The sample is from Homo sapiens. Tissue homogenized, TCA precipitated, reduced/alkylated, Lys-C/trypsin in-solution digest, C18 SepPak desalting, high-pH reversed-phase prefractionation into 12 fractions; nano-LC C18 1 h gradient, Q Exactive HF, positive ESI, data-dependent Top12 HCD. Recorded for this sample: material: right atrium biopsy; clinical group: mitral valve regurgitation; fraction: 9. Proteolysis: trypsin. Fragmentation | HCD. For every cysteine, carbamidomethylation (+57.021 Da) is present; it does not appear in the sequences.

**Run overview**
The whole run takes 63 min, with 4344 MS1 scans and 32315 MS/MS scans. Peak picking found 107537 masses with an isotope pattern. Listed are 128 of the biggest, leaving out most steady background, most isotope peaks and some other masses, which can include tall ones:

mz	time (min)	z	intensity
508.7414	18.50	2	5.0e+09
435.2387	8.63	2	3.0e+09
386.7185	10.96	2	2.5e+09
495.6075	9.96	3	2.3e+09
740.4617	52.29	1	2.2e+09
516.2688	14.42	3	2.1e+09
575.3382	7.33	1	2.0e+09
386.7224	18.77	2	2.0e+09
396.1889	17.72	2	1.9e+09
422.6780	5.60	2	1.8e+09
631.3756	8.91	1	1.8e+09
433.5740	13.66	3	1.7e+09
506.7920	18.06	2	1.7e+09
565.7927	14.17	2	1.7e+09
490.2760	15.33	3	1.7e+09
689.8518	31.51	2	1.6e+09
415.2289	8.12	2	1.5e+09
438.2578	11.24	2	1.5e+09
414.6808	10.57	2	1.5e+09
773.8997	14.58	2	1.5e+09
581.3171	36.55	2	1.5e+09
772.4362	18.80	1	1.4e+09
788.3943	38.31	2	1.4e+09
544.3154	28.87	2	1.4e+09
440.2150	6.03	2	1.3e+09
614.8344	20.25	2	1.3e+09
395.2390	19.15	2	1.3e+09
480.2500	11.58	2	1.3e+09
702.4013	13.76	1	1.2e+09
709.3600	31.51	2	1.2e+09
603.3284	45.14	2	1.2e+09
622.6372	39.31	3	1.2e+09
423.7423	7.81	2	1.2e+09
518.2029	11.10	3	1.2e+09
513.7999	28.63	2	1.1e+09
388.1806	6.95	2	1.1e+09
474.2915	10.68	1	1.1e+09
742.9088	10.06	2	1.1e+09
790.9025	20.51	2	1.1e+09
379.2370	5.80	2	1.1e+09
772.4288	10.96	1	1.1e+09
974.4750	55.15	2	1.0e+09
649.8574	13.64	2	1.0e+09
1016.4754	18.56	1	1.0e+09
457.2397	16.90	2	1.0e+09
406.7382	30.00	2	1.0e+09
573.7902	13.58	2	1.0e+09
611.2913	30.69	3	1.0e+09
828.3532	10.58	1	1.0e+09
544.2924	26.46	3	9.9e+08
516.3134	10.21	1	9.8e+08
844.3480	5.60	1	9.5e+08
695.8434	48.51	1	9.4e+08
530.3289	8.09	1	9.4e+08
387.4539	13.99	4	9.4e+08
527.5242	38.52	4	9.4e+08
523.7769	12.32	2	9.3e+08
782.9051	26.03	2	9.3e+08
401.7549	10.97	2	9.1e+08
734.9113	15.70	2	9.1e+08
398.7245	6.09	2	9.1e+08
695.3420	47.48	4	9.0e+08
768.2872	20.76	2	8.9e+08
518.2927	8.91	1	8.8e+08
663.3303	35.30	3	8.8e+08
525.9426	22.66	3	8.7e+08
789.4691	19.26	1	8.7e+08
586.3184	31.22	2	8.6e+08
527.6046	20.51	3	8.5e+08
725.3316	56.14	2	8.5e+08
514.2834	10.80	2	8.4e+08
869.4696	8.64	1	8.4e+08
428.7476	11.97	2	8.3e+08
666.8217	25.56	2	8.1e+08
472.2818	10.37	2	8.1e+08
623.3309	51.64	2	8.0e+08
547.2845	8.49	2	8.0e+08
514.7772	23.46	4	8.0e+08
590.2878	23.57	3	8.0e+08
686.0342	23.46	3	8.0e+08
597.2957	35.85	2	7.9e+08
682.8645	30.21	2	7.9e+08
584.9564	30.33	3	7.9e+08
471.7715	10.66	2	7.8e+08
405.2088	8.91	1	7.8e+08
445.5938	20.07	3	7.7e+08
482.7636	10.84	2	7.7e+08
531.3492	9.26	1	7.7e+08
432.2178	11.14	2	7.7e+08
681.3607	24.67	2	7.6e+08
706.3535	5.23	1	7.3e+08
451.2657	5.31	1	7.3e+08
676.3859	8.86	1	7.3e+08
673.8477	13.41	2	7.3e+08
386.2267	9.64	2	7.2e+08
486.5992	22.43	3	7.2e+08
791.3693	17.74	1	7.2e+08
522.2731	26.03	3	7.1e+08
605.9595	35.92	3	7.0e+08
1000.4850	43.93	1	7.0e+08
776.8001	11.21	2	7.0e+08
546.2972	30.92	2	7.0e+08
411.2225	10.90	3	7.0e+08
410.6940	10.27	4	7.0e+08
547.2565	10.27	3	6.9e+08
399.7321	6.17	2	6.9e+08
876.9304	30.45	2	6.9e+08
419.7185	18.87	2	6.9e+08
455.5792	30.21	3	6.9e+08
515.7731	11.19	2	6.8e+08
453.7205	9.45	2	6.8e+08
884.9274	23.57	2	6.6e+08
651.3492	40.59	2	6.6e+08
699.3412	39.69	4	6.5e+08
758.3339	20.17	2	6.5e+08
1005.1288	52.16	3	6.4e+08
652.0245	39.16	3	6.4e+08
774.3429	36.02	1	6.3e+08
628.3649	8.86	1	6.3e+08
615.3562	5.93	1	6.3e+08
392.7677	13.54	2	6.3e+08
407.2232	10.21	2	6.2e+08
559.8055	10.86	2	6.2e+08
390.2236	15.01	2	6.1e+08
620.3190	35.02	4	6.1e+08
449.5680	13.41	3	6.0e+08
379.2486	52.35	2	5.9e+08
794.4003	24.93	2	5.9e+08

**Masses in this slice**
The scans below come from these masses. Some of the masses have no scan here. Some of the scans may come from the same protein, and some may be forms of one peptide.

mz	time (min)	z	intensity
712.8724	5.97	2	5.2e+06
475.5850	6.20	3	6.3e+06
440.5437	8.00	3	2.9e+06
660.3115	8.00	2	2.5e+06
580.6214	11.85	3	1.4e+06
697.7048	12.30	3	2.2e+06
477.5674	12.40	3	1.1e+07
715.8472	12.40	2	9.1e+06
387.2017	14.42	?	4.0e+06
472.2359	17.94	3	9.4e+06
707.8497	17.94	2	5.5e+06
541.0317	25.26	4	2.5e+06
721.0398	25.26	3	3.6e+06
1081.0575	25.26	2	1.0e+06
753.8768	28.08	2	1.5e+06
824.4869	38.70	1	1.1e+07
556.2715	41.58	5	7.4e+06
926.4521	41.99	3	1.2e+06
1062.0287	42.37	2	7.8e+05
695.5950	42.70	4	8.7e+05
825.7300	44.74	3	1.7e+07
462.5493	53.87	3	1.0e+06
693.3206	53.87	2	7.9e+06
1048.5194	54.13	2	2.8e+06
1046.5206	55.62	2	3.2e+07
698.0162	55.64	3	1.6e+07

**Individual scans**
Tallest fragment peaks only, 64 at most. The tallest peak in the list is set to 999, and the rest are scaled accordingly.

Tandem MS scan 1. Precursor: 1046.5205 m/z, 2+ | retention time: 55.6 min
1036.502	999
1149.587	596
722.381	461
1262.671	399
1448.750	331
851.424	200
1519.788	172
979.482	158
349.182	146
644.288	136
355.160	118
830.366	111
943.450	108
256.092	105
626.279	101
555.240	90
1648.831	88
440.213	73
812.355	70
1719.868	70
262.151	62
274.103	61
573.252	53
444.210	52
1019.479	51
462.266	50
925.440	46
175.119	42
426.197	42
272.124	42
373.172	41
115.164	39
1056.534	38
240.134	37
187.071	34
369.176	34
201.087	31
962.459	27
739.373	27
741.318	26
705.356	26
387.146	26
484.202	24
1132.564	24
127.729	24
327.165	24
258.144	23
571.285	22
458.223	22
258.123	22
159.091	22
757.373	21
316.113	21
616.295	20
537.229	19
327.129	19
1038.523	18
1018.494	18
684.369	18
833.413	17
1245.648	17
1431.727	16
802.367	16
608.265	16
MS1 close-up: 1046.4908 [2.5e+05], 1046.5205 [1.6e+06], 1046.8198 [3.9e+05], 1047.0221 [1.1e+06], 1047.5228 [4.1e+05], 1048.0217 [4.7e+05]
Peak annotations:
y1 +R 175.119
y2 +S 262.151
y3 +S 349.182
y4 +L 462.266
y6 +PY 722.381
y7 +E 851.424
y8 +Q 979.482
y9 +G 1036.502
y10 +L 1149.587
y11 +L 1262.671
y12 +W 1448.750
y13 +A 1519.788
y14 +E 1648.831
y15 +A 1719.868
b2 +DA 187.071
b3 +S 274.103
b4 +V 373.172
b5 +A 444.210
b6 +E 573.252
b7 +A 644.288
b8 +W 830.366
b9 +L 943.450
b10 +L 1056.534
y6-NH3 705.356
y7-H2O 833.413
y8-NH3 962.459
y9-H2O 1018.494
y9-NH3 1019.479
y10-NH3 1132.564
y11-NH3 1245.648
y12-NH3 1431.727
b3-H2O 256.092
b4-H2O 355.160
b5-H2O 426.197
b6-H2O 555.240
b7-H2O 626.279
b8-H2O 812.355
b9-H2O 925.440
b10-H2O 1038.523
a7 616.295
a8 802.367
int AE 201.087
int ASV-H2O 240.134
int AW 258.123
int ASV 258.144
int AEA 272.124
imm W 159.091
Putative peptide: DASVAEAWLLGQEPYLSSR - 0.99
From: Spectrin beta chain, non-erythrocytic 1 (SPTBN1, Q01082)

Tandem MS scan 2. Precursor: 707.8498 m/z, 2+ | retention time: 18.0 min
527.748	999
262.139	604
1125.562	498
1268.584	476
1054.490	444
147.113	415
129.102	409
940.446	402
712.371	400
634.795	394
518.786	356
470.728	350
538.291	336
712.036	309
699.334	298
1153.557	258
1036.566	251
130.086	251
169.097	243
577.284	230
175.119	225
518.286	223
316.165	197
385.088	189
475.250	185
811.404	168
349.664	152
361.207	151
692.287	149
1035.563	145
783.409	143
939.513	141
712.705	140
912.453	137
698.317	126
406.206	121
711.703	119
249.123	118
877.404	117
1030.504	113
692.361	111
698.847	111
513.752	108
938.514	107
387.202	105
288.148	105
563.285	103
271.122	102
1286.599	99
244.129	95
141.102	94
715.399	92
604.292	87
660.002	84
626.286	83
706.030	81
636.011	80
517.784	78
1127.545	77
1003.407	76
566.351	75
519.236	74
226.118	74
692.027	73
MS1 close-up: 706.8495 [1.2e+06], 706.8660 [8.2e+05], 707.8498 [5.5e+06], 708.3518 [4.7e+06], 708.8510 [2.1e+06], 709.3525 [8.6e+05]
Peak annotations:
y1 +K 147.113
y2 +D 262.139
y3 +V 361.207
y4 +N 475.250
y5 +E 604.292
y7 +CL 877.404
y9 +IH 1127.545
b2 +MR 288.148
b4 +IH 538.291
b5 +C 698.317
b5²⁺ 349.664
b6 +L 811.404
b6²⁺ 406.206
b7 +E 940.446
b7²⁺ 470.728
b8 +N 1054.490
b8²⁺ 527.748
b9 +V 1153.557
b9²⁺ 577.284
b10 +D 1268.584
b10²⁺ 634.795
y1-H2O 129.102
y1-NH3 130.086
y2-H2O 244.129
b2-NH3 271.122
b8-NH3²⁺ 519.236
b10-NH3²⁺ 626.286
a6 783.409
a7 912.453
a9 1125.562
parent-H2O²⁺ 698.847
parent-NH3²⁺ 699.334
Putative peptide: MRIHCLENVDK - 0.99
From: Spectrin beta chain, non-erythrocytic 1 (SPTBN1, Q01082) (or a close relative)

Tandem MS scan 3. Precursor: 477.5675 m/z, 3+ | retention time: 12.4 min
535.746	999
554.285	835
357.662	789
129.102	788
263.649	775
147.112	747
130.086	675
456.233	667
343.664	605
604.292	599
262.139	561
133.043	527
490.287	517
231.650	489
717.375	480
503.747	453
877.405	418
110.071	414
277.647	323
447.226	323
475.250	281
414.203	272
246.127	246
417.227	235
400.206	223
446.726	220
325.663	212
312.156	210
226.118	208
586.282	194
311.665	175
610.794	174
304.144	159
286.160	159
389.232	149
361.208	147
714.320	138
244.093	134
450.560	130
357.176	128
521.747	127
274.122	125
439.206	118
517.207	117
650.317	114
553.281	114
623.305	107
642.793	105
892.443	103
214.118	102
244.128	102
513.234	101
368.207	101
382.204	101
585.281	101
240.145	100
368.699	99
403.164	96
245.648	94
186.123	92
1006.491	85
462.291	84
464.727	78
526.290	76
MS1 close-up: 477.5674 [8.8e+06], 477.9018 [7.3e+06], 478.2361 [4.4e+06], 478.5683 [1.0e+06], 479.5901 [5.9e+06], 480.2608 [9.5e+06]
Against scan 2, this peptide measures about 16.00 Da heavier. Recurring here: scan 2's y1, y2, y3, y4, y5 and y7. Moved by the same mass, divided by the ion's charge: that scan's b2 to 304.144, b4 to 554.285, b5 to 714.320, b5²⁺ to 357.662, b6²⁺ to 414.203.
Peak annotations:
y1 +K 147.112
y2 +D 262.139
y3 +V 361.208
y4 +N 475.250
y5 +E 604.292
y6 +L 717.375
y7 +C 877.405
y7²⁺ 439.206
b2 +M(ox)R 304.144
b3 +I 417.227
b4 +H 554.285
b4²⁺ 277.647
b5 +C 714.320
b5²⁺ 357.662
b6²⁺ +L 414.203
b8²⁺ +EN 535.746
b9²⁺ +V 585.281
b10²⁺ +D 642.793
y1-H2O 129.102
y1-NH3 130.086
y2-H2O 244.128
y5-H2O 586.282
b2-CH4SO 240.145
b4-CH4SO 490.287
b5-CH4SO 650.317
b7-CH4SO 892.443
b8-CH4SO 1006.491
a3 389.232
a4 526.290
parent-CH4SO³⁺ 456.233
int NV-CO 186.123
int NV 214.118
int EN 244.093
int CL-CO 246.127
int CL 274.122
int LEN 357.176
int CLE 403.164
int CLEN 517.207
imm H 110.071
imm C(cam) 133.043
Putative peptide: M(ox)RIHCLENVDK - 0.99
From: Spectrin beta chain, non-erythrocytic 1 (SPTBN1, Q01082) (or a close relative)

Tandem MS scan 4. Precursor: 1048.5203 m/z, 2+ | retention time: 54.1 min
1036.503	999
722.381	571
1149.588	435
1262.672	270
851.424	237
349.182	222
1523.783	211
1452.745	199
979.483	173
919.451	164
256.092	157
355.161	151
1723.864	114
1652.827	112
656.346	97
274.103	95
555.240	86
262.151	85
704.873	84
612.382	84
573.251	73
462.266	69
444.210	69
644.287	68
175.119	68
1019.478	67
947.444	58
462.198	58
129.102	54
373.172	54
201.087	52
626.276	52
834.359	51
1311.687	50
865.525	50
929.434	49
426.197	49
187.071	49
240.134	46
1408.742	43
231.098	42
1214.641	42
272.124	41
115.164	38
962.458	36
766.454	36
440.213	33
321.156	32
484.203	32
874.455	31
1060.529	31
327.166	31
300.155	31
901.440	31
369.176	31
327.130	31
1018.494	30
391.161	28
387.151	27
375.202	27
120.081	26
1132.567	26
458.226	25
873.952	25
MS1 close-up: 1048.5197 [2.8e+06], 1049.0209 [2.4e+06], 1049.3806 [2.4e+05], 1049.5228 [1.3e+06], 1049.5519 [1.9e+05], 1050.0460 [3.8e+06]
Relative to scan 1, the neutral mass is about 4.00 Da heavier. The peaks in common include that scan's y3, y4, y6, y7, y8, y9, y10 and y11. Shifted by that mass: scan 1's b8 to 834.359, b9 to 947.444, b10 to 1060.529, y12 to 1452.745, y13 to 1523.783.
Peak annotations:
y1 +R 175.119
y2 +S 262.151
y3 +S 349.182
y4 +L 462.266
y6 +PY 722.381
y7 +E 851.424
y8 +Q 979.483
y9 +G 1036.503
y10 +L 1149.588
y11 +L 1262.672
y12 +W(kyn) 1452.745
y13 +A 1523.783
y14 +E 1652.827
y15 +A 1723.864
b2 +DA 187.071
b3 +S 274.103
b4 +V 373.172
b5 +A 444.210
b6 +E 573.251
b7 +A 644.287
b8 +W(kyn) 834.359
b9 +L 947.444
b10 +L 1060.529
y8-NH3 962.458
y9-H2O 1018.494
y9-NH3 1019.478
y10-NH3 1132.567
b3-H2O 256.092
b4-H2O 355.161
b5-H2O 426.197
b6-H2O 555.240
b7-H2O 626.276
b9-H2O 929.434
a9 919.451
int AE 201.087
int AEA 272.124
int VAE 300.155
int AW(kyn)L 375.202
int EAW(kyn) 391.161
int AEAW(kyn) 462.198
Putative peptide: DASVAEAW(kyn)LLGQEPYLSSR - 0.90
From: Spectrin beta chain, non-erythrocytic 1 (SPTBN1, Q01082)

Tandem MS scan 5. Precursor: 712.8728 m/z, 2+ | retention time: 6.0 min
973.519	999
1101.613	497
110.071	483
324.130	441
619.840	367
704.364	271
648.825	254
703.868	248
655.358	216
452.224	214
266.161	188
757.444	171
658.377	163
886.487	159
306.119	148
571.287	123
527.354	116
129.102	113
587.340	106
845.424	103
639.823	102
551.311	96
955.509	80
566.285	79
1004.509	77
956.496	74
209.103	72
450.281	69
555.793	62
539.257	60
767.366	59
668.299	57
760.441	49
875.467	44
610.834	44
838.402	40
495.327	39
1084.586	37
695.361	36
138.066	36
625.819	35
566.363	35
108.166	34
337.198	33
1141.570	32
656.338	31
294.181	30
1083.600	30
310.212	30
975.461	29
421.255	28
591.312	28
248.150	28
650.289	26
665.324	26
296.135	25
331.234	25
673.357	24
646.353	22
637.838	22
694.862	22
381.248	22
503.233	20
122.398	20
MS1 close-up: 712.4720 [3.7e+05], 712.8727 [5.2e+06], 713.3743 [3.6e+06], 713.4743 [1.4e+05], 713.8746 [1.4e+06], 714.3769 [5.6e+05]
Peak annotations:
y2 +FK 294.181
y3 +R 450.281
y4 +H 587.340
y5 +A 658.377
y6 +V 757.444
y7 +E 886.487
y8 +S 973.519
y9 +K 1101.613
y9²⁺ 551.311
y10²⁺ +H 619.840
y11²⁺ +A 655.358
b3 +DAH 324.130
b4 +K 452.224
b5 +S 539.257
b6 +E 668.299
b7 +V 767.366
b8 +A 838.402
b9 +H 975.461
b10²⁺ +R 566.285
b11²⁺ +F 639.823
y1-H2O 129.102
y8-H2O 955.509
y8-NH3 956.496
y9-H2O 1083.600
y9-NH3 1084.586
y10-H2O²⁺ 610.834
y11-H2O²⁺ 646.353
b3-H2O 306.119
b6-H2O 650.289
a3 296.135
parent-H2O²⁺ 703.868
parent-NH3²⁺ 704.364
int AH 209.103
int HK 266.161
int AHK 337.198
imm H 110.071
Putative peptide: DAHKSEVAHRFK - 0.99
From: Albumin (ALB, P02768)

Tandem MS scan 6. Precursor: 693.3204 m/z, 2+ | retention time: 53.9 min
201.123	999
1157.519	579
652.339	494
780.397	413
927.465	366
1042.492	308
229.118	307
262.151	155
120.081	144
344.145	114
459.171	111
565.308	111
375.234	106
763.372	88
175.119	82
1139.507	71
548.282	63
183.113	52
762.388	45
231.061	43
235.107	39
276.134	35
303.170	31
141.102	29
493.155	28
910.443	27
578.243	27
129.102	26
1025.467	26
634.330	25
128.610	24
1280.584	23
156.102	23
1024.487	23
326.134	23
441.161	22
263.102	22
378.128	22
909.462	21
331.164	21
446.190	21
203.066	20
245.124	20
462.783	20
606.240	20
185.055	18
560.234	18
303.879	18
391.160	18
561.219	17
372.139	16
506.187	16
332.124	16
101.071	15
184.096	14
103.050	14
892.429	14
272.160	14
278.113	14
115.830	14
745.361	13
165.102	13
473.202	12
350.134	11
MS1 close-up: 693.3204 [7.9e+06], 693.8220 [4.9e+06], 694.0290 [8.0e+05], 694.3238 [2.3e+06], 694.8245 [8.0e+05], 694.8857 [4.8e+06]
Peak annotations:
y1 +R 175.119
y2 +S 262.151
y3 +L 375.234
y4 +W(kyn) 565.308
y5 +S 652.339
y6 +Q 780.397
y7 +F 927.465
y8 +D 1042.492
y9 +D 1157.519
b2 +DL 229.118
b3 +D 344.145
b4 +D 459.171
b5 +F 606.240
y2-NH3 245.124
y4-NH3 548.282
y5-H2O 634.330
y6-H2O 762.388
y6-NH3 763.372
y7-H2O 909.462
y7-NH3 910.443
y8-H2O 1024.487
y8-NH3 1025.467
y9-H2O 1139.507
b3-H2O 326.134
b4-H2O 441.161
a2 201.123
a5 578.243
int DD-CO 203.066
int DD 231.061
int DF-CO 235.107
int DF 263.102
int FQ 276.134
int SW(kyn) 278.113
int DDF 378.128
int DFQ 391.160
int DDFQ 506.187
imm Q 101.071
imm F 120.081
Putative peptide: DLDDFQSW(kyn)LSR - 0.90
From: Spectrin beta chain, non-erythrocytic 1 (SPTBN1, Q01082)

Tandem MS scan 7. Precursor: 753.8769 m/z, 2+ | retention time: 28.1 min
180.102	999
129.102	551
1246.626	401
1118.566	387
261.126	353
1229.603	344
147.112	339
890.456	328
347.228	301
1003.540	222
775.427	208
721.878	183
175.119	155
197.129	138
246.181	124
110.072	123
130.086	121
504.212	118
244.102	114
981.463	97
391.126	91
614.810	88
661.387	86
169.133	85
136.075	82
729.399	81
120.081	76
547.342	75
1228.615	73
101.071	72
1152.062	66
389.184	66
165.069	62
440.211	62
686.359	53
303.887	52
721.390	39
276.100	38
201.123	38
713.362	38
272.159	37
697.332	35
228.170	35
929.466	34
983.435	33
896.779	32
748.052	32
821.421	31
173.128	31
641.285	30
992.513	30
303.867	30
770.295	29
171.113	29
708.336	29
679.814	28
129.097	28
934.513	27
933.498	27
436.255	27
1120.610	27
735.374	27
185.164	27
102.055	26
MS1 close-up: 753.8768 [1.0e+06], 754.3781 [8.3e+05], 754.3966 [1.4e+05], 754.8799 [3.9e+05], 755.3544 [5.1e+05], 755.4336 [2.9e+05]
Peak annotations:
y1 +K 147.112
y2 +V 246.181
y3 +T 347.228
y5 +SI 547.342
y6 +N 661.387
y7 +N 775.427
y8 +D 890.456
y9 +L 1003.540
y10 +D 1118.566
y11 +Q 1246.626
y12²⁺ +M(ox) 697.332
b2 +LM(ox) 261.126
b3 +Q 389.184
b4 +D 504.212
y1-H2O 129.102
y1-NH3 130.086
y2-H2O 228.170
y11-H2O 1228.615
y11-NH3 1229.603
y11-H2O²⁺ 614.810
b2-CH4SO 197.129
b4-CH4SO 440.211
b9-CH4SO 983.435
parent-CH4SO²⁺ 721.878
int SI-CO 173.128
int SI 201.123
int M(ox)Q 276.100
int M(ox)QD 391.126
imm Q 101.071
Putative peptide: LM(ox)QDLDNNSITVK - 0.99
From: Pericentriolar material 1 protein (PCM1, Q15154)

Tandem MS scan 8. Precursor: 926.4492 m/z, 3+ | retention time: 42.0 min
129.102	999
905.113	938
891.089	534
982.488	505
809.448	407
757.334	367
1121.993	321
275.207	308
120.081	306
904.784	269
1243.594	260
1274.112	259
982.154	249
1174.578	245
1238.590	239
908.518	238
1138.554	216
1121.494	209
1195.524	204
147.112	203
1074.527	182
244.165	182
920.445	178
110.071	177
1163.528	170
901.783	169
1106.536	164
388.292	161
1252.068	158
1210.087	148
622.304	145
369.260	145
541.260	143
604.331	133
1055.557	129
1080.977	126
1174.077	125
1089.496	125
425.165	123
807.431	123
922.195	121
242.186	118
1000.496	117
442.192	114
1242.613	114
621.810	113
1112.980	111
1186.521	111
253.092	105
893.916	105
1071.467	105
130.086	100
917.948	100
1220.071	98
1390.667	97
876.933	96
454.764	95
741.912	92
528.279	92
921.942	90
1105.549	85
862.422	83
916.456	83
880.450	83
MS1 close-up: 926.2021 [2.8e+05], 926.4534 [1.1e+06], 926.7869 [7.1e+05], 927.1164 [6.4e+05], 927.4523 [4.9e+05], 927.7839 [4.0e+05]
Peak annotations:
y1 +K 147.112
y2 +K 275.207
y3 +L 388.292
y9 1106.536
y10 +H 1243.594
y10²⁺ 622.304
y11 +F 1390.667
b3 +LVR 369.260
b7 809.448
b8 +V 908.518
b8²⁺ 454.764
b9 +M(ox) 1055.557
b9²⁺ 528.279
b15²⁺ 893.916
b18²⁺ +N(-nh3)EE 1071.467
b19²⁺ +T 1121.993
b20²⁺ +F 1195.524
b21²⁺ +L 1252.068
y1-H2O 129.102
y1-NH3 130.086
b19-H2O²⁺ 1112.980
b20-H2O²⁺ 1186.521
parent-CH4SO³⁺ 905.113
parent-H2O³⁺ 920.445
imm H 110.071
imm F 120.081
Putative peptide: LVRPEVDVM(ox)CTAFHDN(-nh3)EETFLKK - 0.70
From: Albumin (ALB, P02768), if the peptide is right

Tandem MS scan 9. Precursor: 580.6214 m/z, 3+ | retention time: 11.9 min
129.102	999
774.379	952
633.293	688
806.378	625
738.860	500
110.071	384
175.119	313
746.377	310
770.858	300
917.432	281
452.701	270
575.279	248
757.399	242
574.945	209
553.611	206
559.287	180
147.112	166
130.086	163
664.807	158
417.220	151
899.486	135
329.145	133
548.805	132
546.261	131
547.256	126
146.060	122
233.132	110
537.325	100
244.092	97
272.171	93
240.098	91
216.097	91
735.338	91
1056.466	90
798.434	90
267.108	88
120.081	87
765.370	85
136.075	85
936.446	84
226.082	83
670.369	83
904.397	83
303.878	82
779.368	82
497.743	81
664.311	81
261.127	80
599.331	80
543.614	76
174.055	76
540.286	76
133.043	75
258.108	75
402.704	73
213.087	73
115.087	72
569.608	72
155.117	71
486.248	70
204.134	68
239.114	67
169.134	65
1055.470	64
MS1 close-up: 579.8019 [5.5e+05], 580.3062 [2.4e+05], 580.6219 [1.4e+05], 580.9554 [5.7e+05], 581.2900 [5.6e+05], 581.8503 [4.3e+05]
Peak annotations:
y1 +R 175.119
y3 +NQ 417.220
y4 +E 546.261
y5 +S 633.293
y6 +L 746.377
y7 +W(kyn) 936.446
y11²⁺ 735.338
y12²⁺ +A 770.858
y13²⁺ +A 806.378
b7²⁺ 402.704
b8²⁺ +W(kyn) 497.743
y12-CH4SO²⁺ 738.860
y13-CH4SO²⁺ 774.379
parent-CH4SO³⁺ 559.287
parent-NH3³⁺ 574.945
parent-NH3³⁺ M+1 575.279
Putative peptide: KAAM(ox)RETW(kyn)LSENQR - 0.90
From: Spectrin beta chain, non-erythrocytic 1 (SPTBN1, Q01082) (or a close relative)

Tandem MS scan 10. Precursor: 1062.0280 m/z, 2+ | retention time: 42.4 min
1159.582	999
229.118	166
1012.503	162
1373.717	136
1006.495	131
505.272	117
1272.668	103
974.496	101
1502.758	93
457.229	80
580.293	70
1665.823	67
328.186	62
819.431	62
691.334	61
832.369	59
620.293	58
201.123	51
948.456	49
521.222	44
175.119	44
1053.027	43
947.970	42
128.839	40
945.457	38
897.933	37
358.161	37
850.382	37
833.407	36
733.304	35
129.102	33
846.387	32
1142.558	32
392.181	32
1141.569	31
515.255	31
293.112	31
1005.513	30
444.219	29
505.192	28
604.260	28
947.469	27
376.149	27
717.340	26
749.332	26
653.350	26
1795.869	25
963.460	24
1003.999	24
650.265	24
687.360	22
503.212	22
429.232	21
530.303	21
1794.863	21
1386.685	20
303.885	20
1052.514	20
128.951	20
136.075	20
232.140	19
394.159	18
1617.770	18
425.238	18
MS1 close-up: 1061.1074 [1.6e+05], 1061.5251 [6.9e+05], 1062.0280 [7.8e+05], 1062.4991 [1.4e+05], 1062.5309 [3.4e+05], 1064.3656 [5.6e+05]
Peak annotations:
y1 +R 175.119
y5 505.272
y7 +AD 691.334
y8 +K 819.431
y9 +W 1005.513
y11 +PG 1159.582
y11²⁺ 580.293
y12 +L 1272.668
y13 +T 1373.717
y13²⁺ 687.360
y15 +YE 1665.823
y15²⁺ 833.407
y16 +E 1794.863
y16²⁺ 897.933
y17²⁺ +V 947.469
b2 +VE 229.118
b3 +V 328.186
b4 +E 457.229
b5 +Y 620.293
b6 +E 749.332
b7 +T 850.382
b8 +L 963.460
b13 1502.758
b14 +D 1617.770
y11-H2O 1141.569
y11-NH3 1142.558
b7-H2O 832.369
b8-H2O 945.457
a2 201.123
a4 429.232
parent-H2O²⁺ 1052.514
int EY 293.112
int EVE 358.161
int YET-H2O 376.149
int VEY 392.181
int YET 394.159
int EVEY 521.222
imm Y 136.075
y17²⁺ M+1 947.970
y16 M+1 1795.869
Putative peptide: VEVEYETLPGWKADTTGAR with an M+1 precursor - 0.99
From: Adenylosuccinate synthetase isozyme 1 (ADSS1, Q8N142)

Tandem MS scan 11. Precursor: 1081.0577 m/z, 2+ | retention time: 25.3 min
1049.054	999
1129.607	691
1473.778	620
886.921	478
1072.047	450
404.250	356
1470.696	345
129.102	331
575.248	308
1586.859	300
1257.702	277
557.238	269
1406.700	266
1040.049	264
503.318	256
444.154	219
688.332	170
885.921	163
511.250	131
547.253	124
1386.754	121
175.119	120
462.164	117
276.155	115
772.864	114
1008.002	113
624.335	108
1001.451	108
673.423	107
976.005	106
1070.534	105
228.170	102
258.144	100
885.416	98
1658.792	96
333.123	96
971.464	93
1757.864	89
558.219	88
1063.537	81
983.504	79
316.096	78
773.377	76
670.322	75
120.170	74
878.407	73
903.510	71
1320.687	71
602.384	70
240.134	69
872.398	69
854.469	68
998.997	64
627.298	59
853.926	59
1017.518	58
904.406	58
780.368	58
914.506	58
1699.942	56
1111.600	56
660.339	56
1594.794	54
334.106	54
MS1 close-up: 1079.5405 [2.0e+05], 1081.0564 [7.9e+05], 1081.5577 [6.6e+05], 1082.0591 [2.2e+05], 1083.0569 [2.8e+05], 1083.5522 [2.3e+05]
Peak annotations:
y2 +EK 276.155
y3 +K 404.250
y4 +V 503.318
y5 +V 602.384
y6 +A 673.423
y8 +TE 903.510
y10 +PE 1129.607
y11 +K 1257.702
y12 +E 1386.754
y13 +S 1473.778
y14 +I 1586.859
y15 +L 1699.942
y16²⁺ +Q 914.506
b3 +EGM(ox) 334.106
b4 +Q 462.164
b5 +L 575.248
b6 +I 688.332
b8 +SE 904.406
b14²⁺ 780.368
b15 +V 1658.792
b16 +V 1757.864
b18²⁺ +KE 1008.002
y1-H2O 129.102
y2-H2O 258.144
y10-H2O 1111.600
b3-H2O 316.096
b4-H2O 444.154
b5-CH4SO 511.250
b5-H2O 557.238
b5-NH3 558.219
b6-CH4SO 624.335
b6-H2O 670.322
b15-CH4SO 1594.794
b18-H2O²⁺ 998.997
a5 547.253
a6 660.339
parent-CH4SO²⁺ 1049.054
parent-H2O²⁺ 1072.047
int VK 228.170
int GM(ox)Q 333.123
int PETEAV 627.298
Putative peptide: EGM(ox)QLISEKPETEAVVKEK - 0.99
From: Spectrin beta chain, non-erythrocytic 1 (SPTBN1, Q01082)

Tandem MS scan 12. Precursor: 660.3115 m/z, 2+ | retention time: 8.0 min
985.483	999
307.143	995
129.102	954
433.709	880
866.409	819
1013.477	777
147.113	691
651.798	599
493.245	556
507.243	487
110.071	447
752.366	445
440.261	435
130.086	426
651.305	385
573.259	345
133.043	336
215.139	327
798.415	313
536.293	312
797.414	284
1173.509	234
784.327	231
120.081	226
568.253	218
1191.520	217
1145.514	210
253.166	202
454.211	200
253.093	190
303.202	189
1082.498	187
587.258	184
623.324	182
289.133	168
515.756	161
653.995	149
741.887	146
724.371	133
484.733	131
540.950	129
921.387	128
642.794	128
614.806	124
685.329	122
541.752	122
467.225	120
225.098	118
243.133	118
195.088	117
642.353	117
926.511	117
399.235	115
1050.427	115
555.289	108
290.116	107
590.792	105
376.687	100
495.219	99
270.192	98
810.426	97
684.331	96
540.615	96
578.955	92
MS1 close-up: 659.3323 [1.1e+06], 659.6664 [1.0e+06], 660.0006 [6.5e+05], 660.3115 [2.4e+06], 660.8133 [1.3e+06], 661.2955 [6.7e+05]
Peak annotations:
y1 +K 147.113
y2 +C 307.143
y3 +F 454.211
y4 +N 568.253
y6 +SE 784.327
y7 +H 921.387
y8 +E 1050.427
b2 +LR 270.192
b3 +E 399.235
b4 +H 536.293
b5 +S 623.324
b6 +E 752.366
b6²⁺ 376.687
b7 +N 866.409
b7²⁺ 433.709
b8 +F 1013.477
b8²⁺ 507.243
b9 +C 1173.509
b9²⁺ 587.258
y1-H2O 129.102
y1-NH3 130.086
y2-H2O 289.133
y2-NH3 290.116
b2-NH3 253.166
a6 724.371
a8 985.483
a9 1145.514
parent-H2O²⁺ 651.305
parent-NH3²⁺ 651.798
int HS 225.098
imm H 110.071
imm F 120.081
imm C(cam) 133.043
Putative peptide: LREHSENFCK - 0.99
From: Serine/threonine-protein kinase MRCK beta (CDC42BPB, Q9Y5S2)

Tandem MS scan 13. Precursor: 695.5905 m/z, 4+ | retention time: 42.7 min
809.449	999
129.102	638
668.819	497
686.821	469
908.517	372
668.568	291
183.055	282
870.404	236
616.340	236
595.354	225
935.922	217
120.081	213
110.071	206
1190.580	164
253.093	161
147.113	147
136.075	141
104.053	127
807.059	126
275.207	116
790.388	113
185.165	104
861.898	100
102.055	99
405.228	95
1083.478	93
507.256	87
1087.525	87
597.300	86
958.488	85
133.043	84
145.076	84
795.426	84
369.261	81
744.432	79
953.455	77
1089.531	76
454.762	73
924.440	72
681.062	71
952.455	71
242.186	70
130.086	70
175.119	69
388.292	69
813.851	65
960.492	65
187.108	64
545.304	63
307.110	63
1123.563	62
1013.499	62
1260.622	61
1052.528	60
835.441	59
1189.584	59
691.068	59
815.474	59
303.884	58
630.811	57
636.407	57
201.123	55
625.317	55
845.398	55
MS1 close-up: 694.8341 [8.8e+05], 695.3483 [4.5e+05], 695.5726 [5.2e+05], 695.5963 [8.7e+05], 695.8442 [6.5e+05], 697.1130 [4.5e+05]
Peak annotations:
y1 +K 147.113
y2 +K 275.207
y3 +L 388.292
y5 +TF 636.407
y9 1123.563
y10 +H 1260.622
y10²⁺ 630.811
y13²⁺ +TAF 790.388
y14²⁺ +C 870.404
y15²⁺ +M 935.922
b3 +LVR 369.261
b5 +PE 595.354
b7 +VD 809.449
b7²⁺ 405.228
b8 +V 908.517
b8²⁺ 454.762
y1-H2O 129.102
y1-NH3 130.086
y14-NH3²⁺ 861.898
a2 185.165
int LK 242.186
int HD 253.093
imm E 102.055
imm M 104.053
imm H 110.071
imm F 120.081
imm C(cam) 133.043
Putative peptide: LVRPEVDVMCTAFHDNEETFLKK with an M+1 precursor - 0.40
From: Albumin (ALB, P02768), if the peptide is right

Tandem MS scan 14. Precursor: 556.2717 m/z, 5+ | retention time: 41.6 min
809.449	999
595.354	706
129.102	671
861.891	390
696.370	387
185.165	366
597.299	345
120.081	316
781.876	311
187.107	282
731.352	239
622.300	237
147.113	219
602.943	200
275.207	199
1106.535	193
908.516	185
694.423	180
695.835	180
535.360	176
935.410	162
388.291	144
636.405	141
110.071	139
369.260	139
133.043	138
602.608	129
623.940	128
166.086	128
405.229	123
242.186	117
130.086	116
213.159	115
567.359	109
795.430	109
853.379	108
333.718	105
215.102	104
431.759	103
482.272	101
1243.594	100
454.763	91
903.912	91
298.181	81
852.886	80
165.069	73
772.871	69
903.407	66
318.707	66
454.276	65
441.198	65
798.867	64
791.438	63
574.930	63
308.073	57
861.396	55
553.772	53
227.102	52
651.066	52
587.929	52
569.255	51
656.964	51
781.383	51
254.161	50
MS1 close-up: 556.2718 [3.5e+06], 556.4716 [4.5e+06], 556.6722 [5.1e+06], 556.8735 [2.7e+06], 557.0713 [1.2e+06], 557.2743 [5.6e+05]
Peak annotations:
y1 +K 147.113
y2 +K 275.207
y3 +L 388.291
y4 +F 535.360
y5 +T 636.405
y5²⁺ 318.707
y9 1106.535
y9²⁺ 553.772
y10 +H 1243.594
y10²⁺ 622.300
y11²⁺ +F 695.835
y12²⁺ +A 731.352
y13²⁺ +T 781.876
y14²⁺ +C 861.891
y14³⁺ 574.930
y15²⁺ +M(ox) 935.410
y15³⁺ 623.940
y16³⁺ +V 656.964
b2 +LV 213.159
b3 +R 369.260
b5 +PE 595.354
b5²⁺ 298.181
b6 +V 694.423
b7 +D 809.449
b7²⁺ 405.229
b8 +V 908.516
b8²⁺ 454.763
y1-H2O 129.102
y1-NH3 130.086
y13-H2O²⁺ 772.871
y14-H2O²⁺ 852.886
y14-NH3²⁺ 853.379
y15-CH4SO²⁺ 903.407
b7-H2O 791.438
a2 185.165
a5 567.359
int VD-CO 187.107
int VD 215.102
int PE 227.102
int LK 242.186
int RP 254.161
int M(ox)C 308.073
int PEVD 441.198
int VRPE 482.272
imm H 110.071
imm F 120.081
imm C(cam) 133.043
y15-CH4SO²⁺ M+1 903.912
Putative peptide: LVRPEVDVM(ox)CTAFHDN(-nh3)EETFLKK - 0.70
From: Albumin (ALB, P02768), if the peptide is right

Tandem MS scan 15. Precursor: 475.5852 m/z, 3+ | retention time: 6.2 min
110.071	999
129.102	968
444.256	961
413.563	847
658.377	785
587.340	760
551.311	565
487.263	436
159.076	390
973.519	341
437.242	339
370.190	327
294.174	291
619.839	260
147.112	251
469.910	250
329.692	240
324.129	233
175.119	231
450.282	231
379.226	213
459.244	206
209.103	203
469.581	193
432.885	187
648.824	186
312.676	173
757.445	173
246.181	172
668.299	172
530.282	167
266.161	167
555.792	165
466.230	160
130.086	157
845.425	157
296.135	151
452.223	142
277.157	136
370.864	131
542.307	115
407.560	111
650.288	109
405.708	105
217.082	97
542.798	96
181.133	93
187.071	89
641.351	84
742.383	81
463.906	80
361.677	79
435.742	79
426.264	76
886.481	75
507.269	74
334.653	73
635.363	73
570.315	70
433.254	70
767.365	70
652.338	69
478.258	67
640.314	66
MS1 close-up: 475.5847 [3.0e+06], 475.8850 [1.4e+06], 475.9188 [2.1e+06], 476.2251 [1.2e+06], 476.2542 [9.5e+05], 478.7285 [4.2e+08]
Same neutral mass as scan 5, at another charge and at about the same time. Shared peaks include that scan's y3, y4, y5, y6, y7, y8, y9²⁺ and y10²⁺.
Peak annotations:
y1 +K 147.112
y3 +RF 450.282
y4 +H 587.340
y4²⁺ 294.174
y5 +A 658.377
y5²⁺ 329.692
y6 +V 757.445
y6²⁺ 379.226
y7 +E 886.481
y8 +S 973.519
y8²⁺ 487.263
y9²⁺ +K 551.311
y10²⁺ +H 619.839
y10³⁺ 413.563
y11³⁺ +A 437.242
b2 +DA 187.071
b3 +H 324.129
b4 +K 452.223
b6 +SE 668.299
b6²⁺ 334.653
b7 +V 767.365
y1-H2O 129.102
y1-NH3 130.086
y2-NH3 277.157
y3-NH3 433.254
y4-NH3 570.315
y5-NH3 641.351
y8-H2O²⁺ 478.258
y9-H2O²⁺ 542.307
y9-NH3²⁺ 542.798
b6-H2O 650.288
a2 159.076
a3 296.135
parent-H2O³⁺ 469.581
parent-NH3³⁺ 469.910
int AH 209.103
int SE 217.082
int HK 266.161
imm H 110.071
Putative peptide: DAHKSEVAHRFK - 0.99
From: Albumin (ALB, P02768)

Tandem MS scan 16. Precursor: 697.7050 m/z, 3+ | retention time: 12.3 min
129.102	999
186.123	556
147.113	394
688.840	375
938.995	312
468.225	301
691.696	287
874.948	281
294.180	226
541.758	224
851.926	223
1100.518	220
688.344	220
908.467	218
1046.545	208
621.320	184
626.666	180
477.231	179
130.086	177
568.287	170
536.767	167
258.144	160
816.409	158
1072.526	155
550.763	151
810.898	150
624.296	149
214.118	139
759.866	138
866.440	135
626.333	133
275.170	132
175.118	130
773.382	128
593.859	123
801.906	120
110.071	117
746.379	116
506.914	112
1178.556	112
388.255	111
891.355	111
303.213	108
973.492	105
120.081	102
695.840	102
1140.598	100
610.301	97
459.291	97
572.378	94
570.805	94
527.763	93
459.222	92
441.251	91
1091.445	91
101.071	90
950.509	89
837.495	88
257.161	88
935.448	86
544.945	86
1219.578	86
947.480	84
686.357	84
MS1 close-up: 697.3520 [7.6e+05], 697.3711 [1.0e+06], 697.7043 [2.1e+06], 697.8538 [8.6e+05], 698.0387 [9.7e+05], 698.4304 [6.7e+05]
Peak annotations:
y1 +K 147.113
y2 +Q 275.170
y3 +L 388.255
y4 +A 459.291
y5 +L 572.378
y7 +HQ 837.495
y10 +SES 1140.598
y10²⁺ 570.805
y13²⁺ +VHD 746.379
y14²⁺ +E 810.898
y15²⁺ +K 874.948
y16²⁺ +K 938.995
y16³⁺ 626.333
b2 +NV 214.118
b8 950.509
b12²⁺ 695.840
b13²⁺ +Q 759.866
b14²⁺ +L 816.409
b15²⁺ +A 851.926
b16²⁺ +L 908.467
y1-H2O 129.102
y1-NH3 130.086
y2-H2O 257.161
y2-NH3 258.144
y15-NH3²⁺ 866.440
a2 186.123
parent-NH3³⁺ 691.696
imm Q 101.071
imm H 110.071
y16³⁺ M+1 626.666
Putative peptide: NVKKEVHDSESHQLALQK with an M+1 precursor - 0.99
From: Serine/threonine-protein kinase MRCK beta (CDC42BPB, Q9Y5S2)

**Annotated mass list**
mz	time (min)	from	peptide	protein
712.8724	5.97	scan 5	DAHKSEVAHRFK	ALB
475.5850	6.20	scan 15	DAHKSEVAHRFK	ALB
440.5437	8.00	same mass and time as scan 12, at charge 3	LREHSENFCK	CDC42BPB
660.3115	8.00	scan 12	LREHSENFCK	CDC42BPB
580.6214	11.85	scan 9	KAAM(ox)RETW(kyn)LSENQR	SPTBN1 (or a close relative)
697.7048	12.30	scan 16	NVKKEVHDSESHQLALQK with an M+1 precursor	CDC42BPB
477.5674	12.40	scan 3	M(ox)RIHCLENVDK	SPTBN1 (or a close relative)
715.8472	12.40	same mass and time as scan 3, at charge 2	M(ox)RIHCLENVDK	SPTBN1 (or a close relative)
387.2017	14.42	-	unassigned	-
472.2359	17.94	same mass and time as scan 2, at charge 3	MRIHCLENVDK	SPTBN1 (or a close relative)
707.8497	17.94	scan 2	MRIHCLENVDK	SPTBN1 (or a close relative)
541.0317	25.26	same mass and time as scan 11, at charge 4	EGM(ox)QLISEKPETEAVVKEK	SPTBN1
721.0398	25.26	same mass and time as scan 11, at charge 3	EGM(ox)QLISEKPETEAVVKEK	SPTBN1
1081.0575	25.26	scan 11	EGM(ox)QLISEKPETEAVVKEK	SPTBN1
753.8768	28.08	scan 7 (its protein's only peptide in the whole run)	LM(ox)QDLDNNSITVK	PCM1 (rests on one peptide)
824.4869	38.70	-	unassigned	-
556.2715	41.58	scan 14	LVRPEVDVM(ox)CTAFHDN(-nh3)EETFLKK (uncertain)	ALB, if the peptide is right
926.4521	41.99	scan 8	LVRPEVDVM(ox)CTAFHDN(-nh3)EETFLKK (uncertain)	ALB, if the peptide is right
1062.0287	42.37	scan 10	VEVEYETLPGWKADTTGAR with an M+1 precursor	ADSS1
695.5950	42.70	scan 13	LVRPEVDVMCTAFHDNEETFLKK with an M+1 precursor (only a guess)	ALB, if the peptide is right
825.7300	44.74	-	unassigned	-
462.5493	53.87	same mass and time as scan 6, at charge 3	DLDDFQSW(kyn)LSR	SPTBN1
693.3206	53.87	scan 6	DLDDFQSW(kyn)LSR	SPTBN1
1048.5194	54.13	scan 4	DASVAEAW(kyn)LLGQEPYLSSR	SPTBN1
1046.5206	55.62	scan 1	DASVAEAWLLGQEPYLSSR	SPTBN1
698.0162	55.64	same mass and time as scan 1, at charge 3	DASVAEAWLLGQEPYLSSR	SPTBN1

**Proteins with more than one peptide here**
- Scans 1, 2, 3, 4, 6, 9 and 11: 5 peptides of Spectrin beta chain, non-erythrocytic 1 (SPTBN1, Q01082). These scans cover residues 108-118, 430-443, 1070-1080, 1336-1354 and 2025-2043 of its 2364 residues. 2 of the peptides could also come from a close relative.
- Scans 12 and 16: 2 peptides of Serine/threonine-protein kinase MRCK beta (CDC42BPB, Q9Y5S2). These scans cover residues 646-655 and 714-731 of its 1711 residues.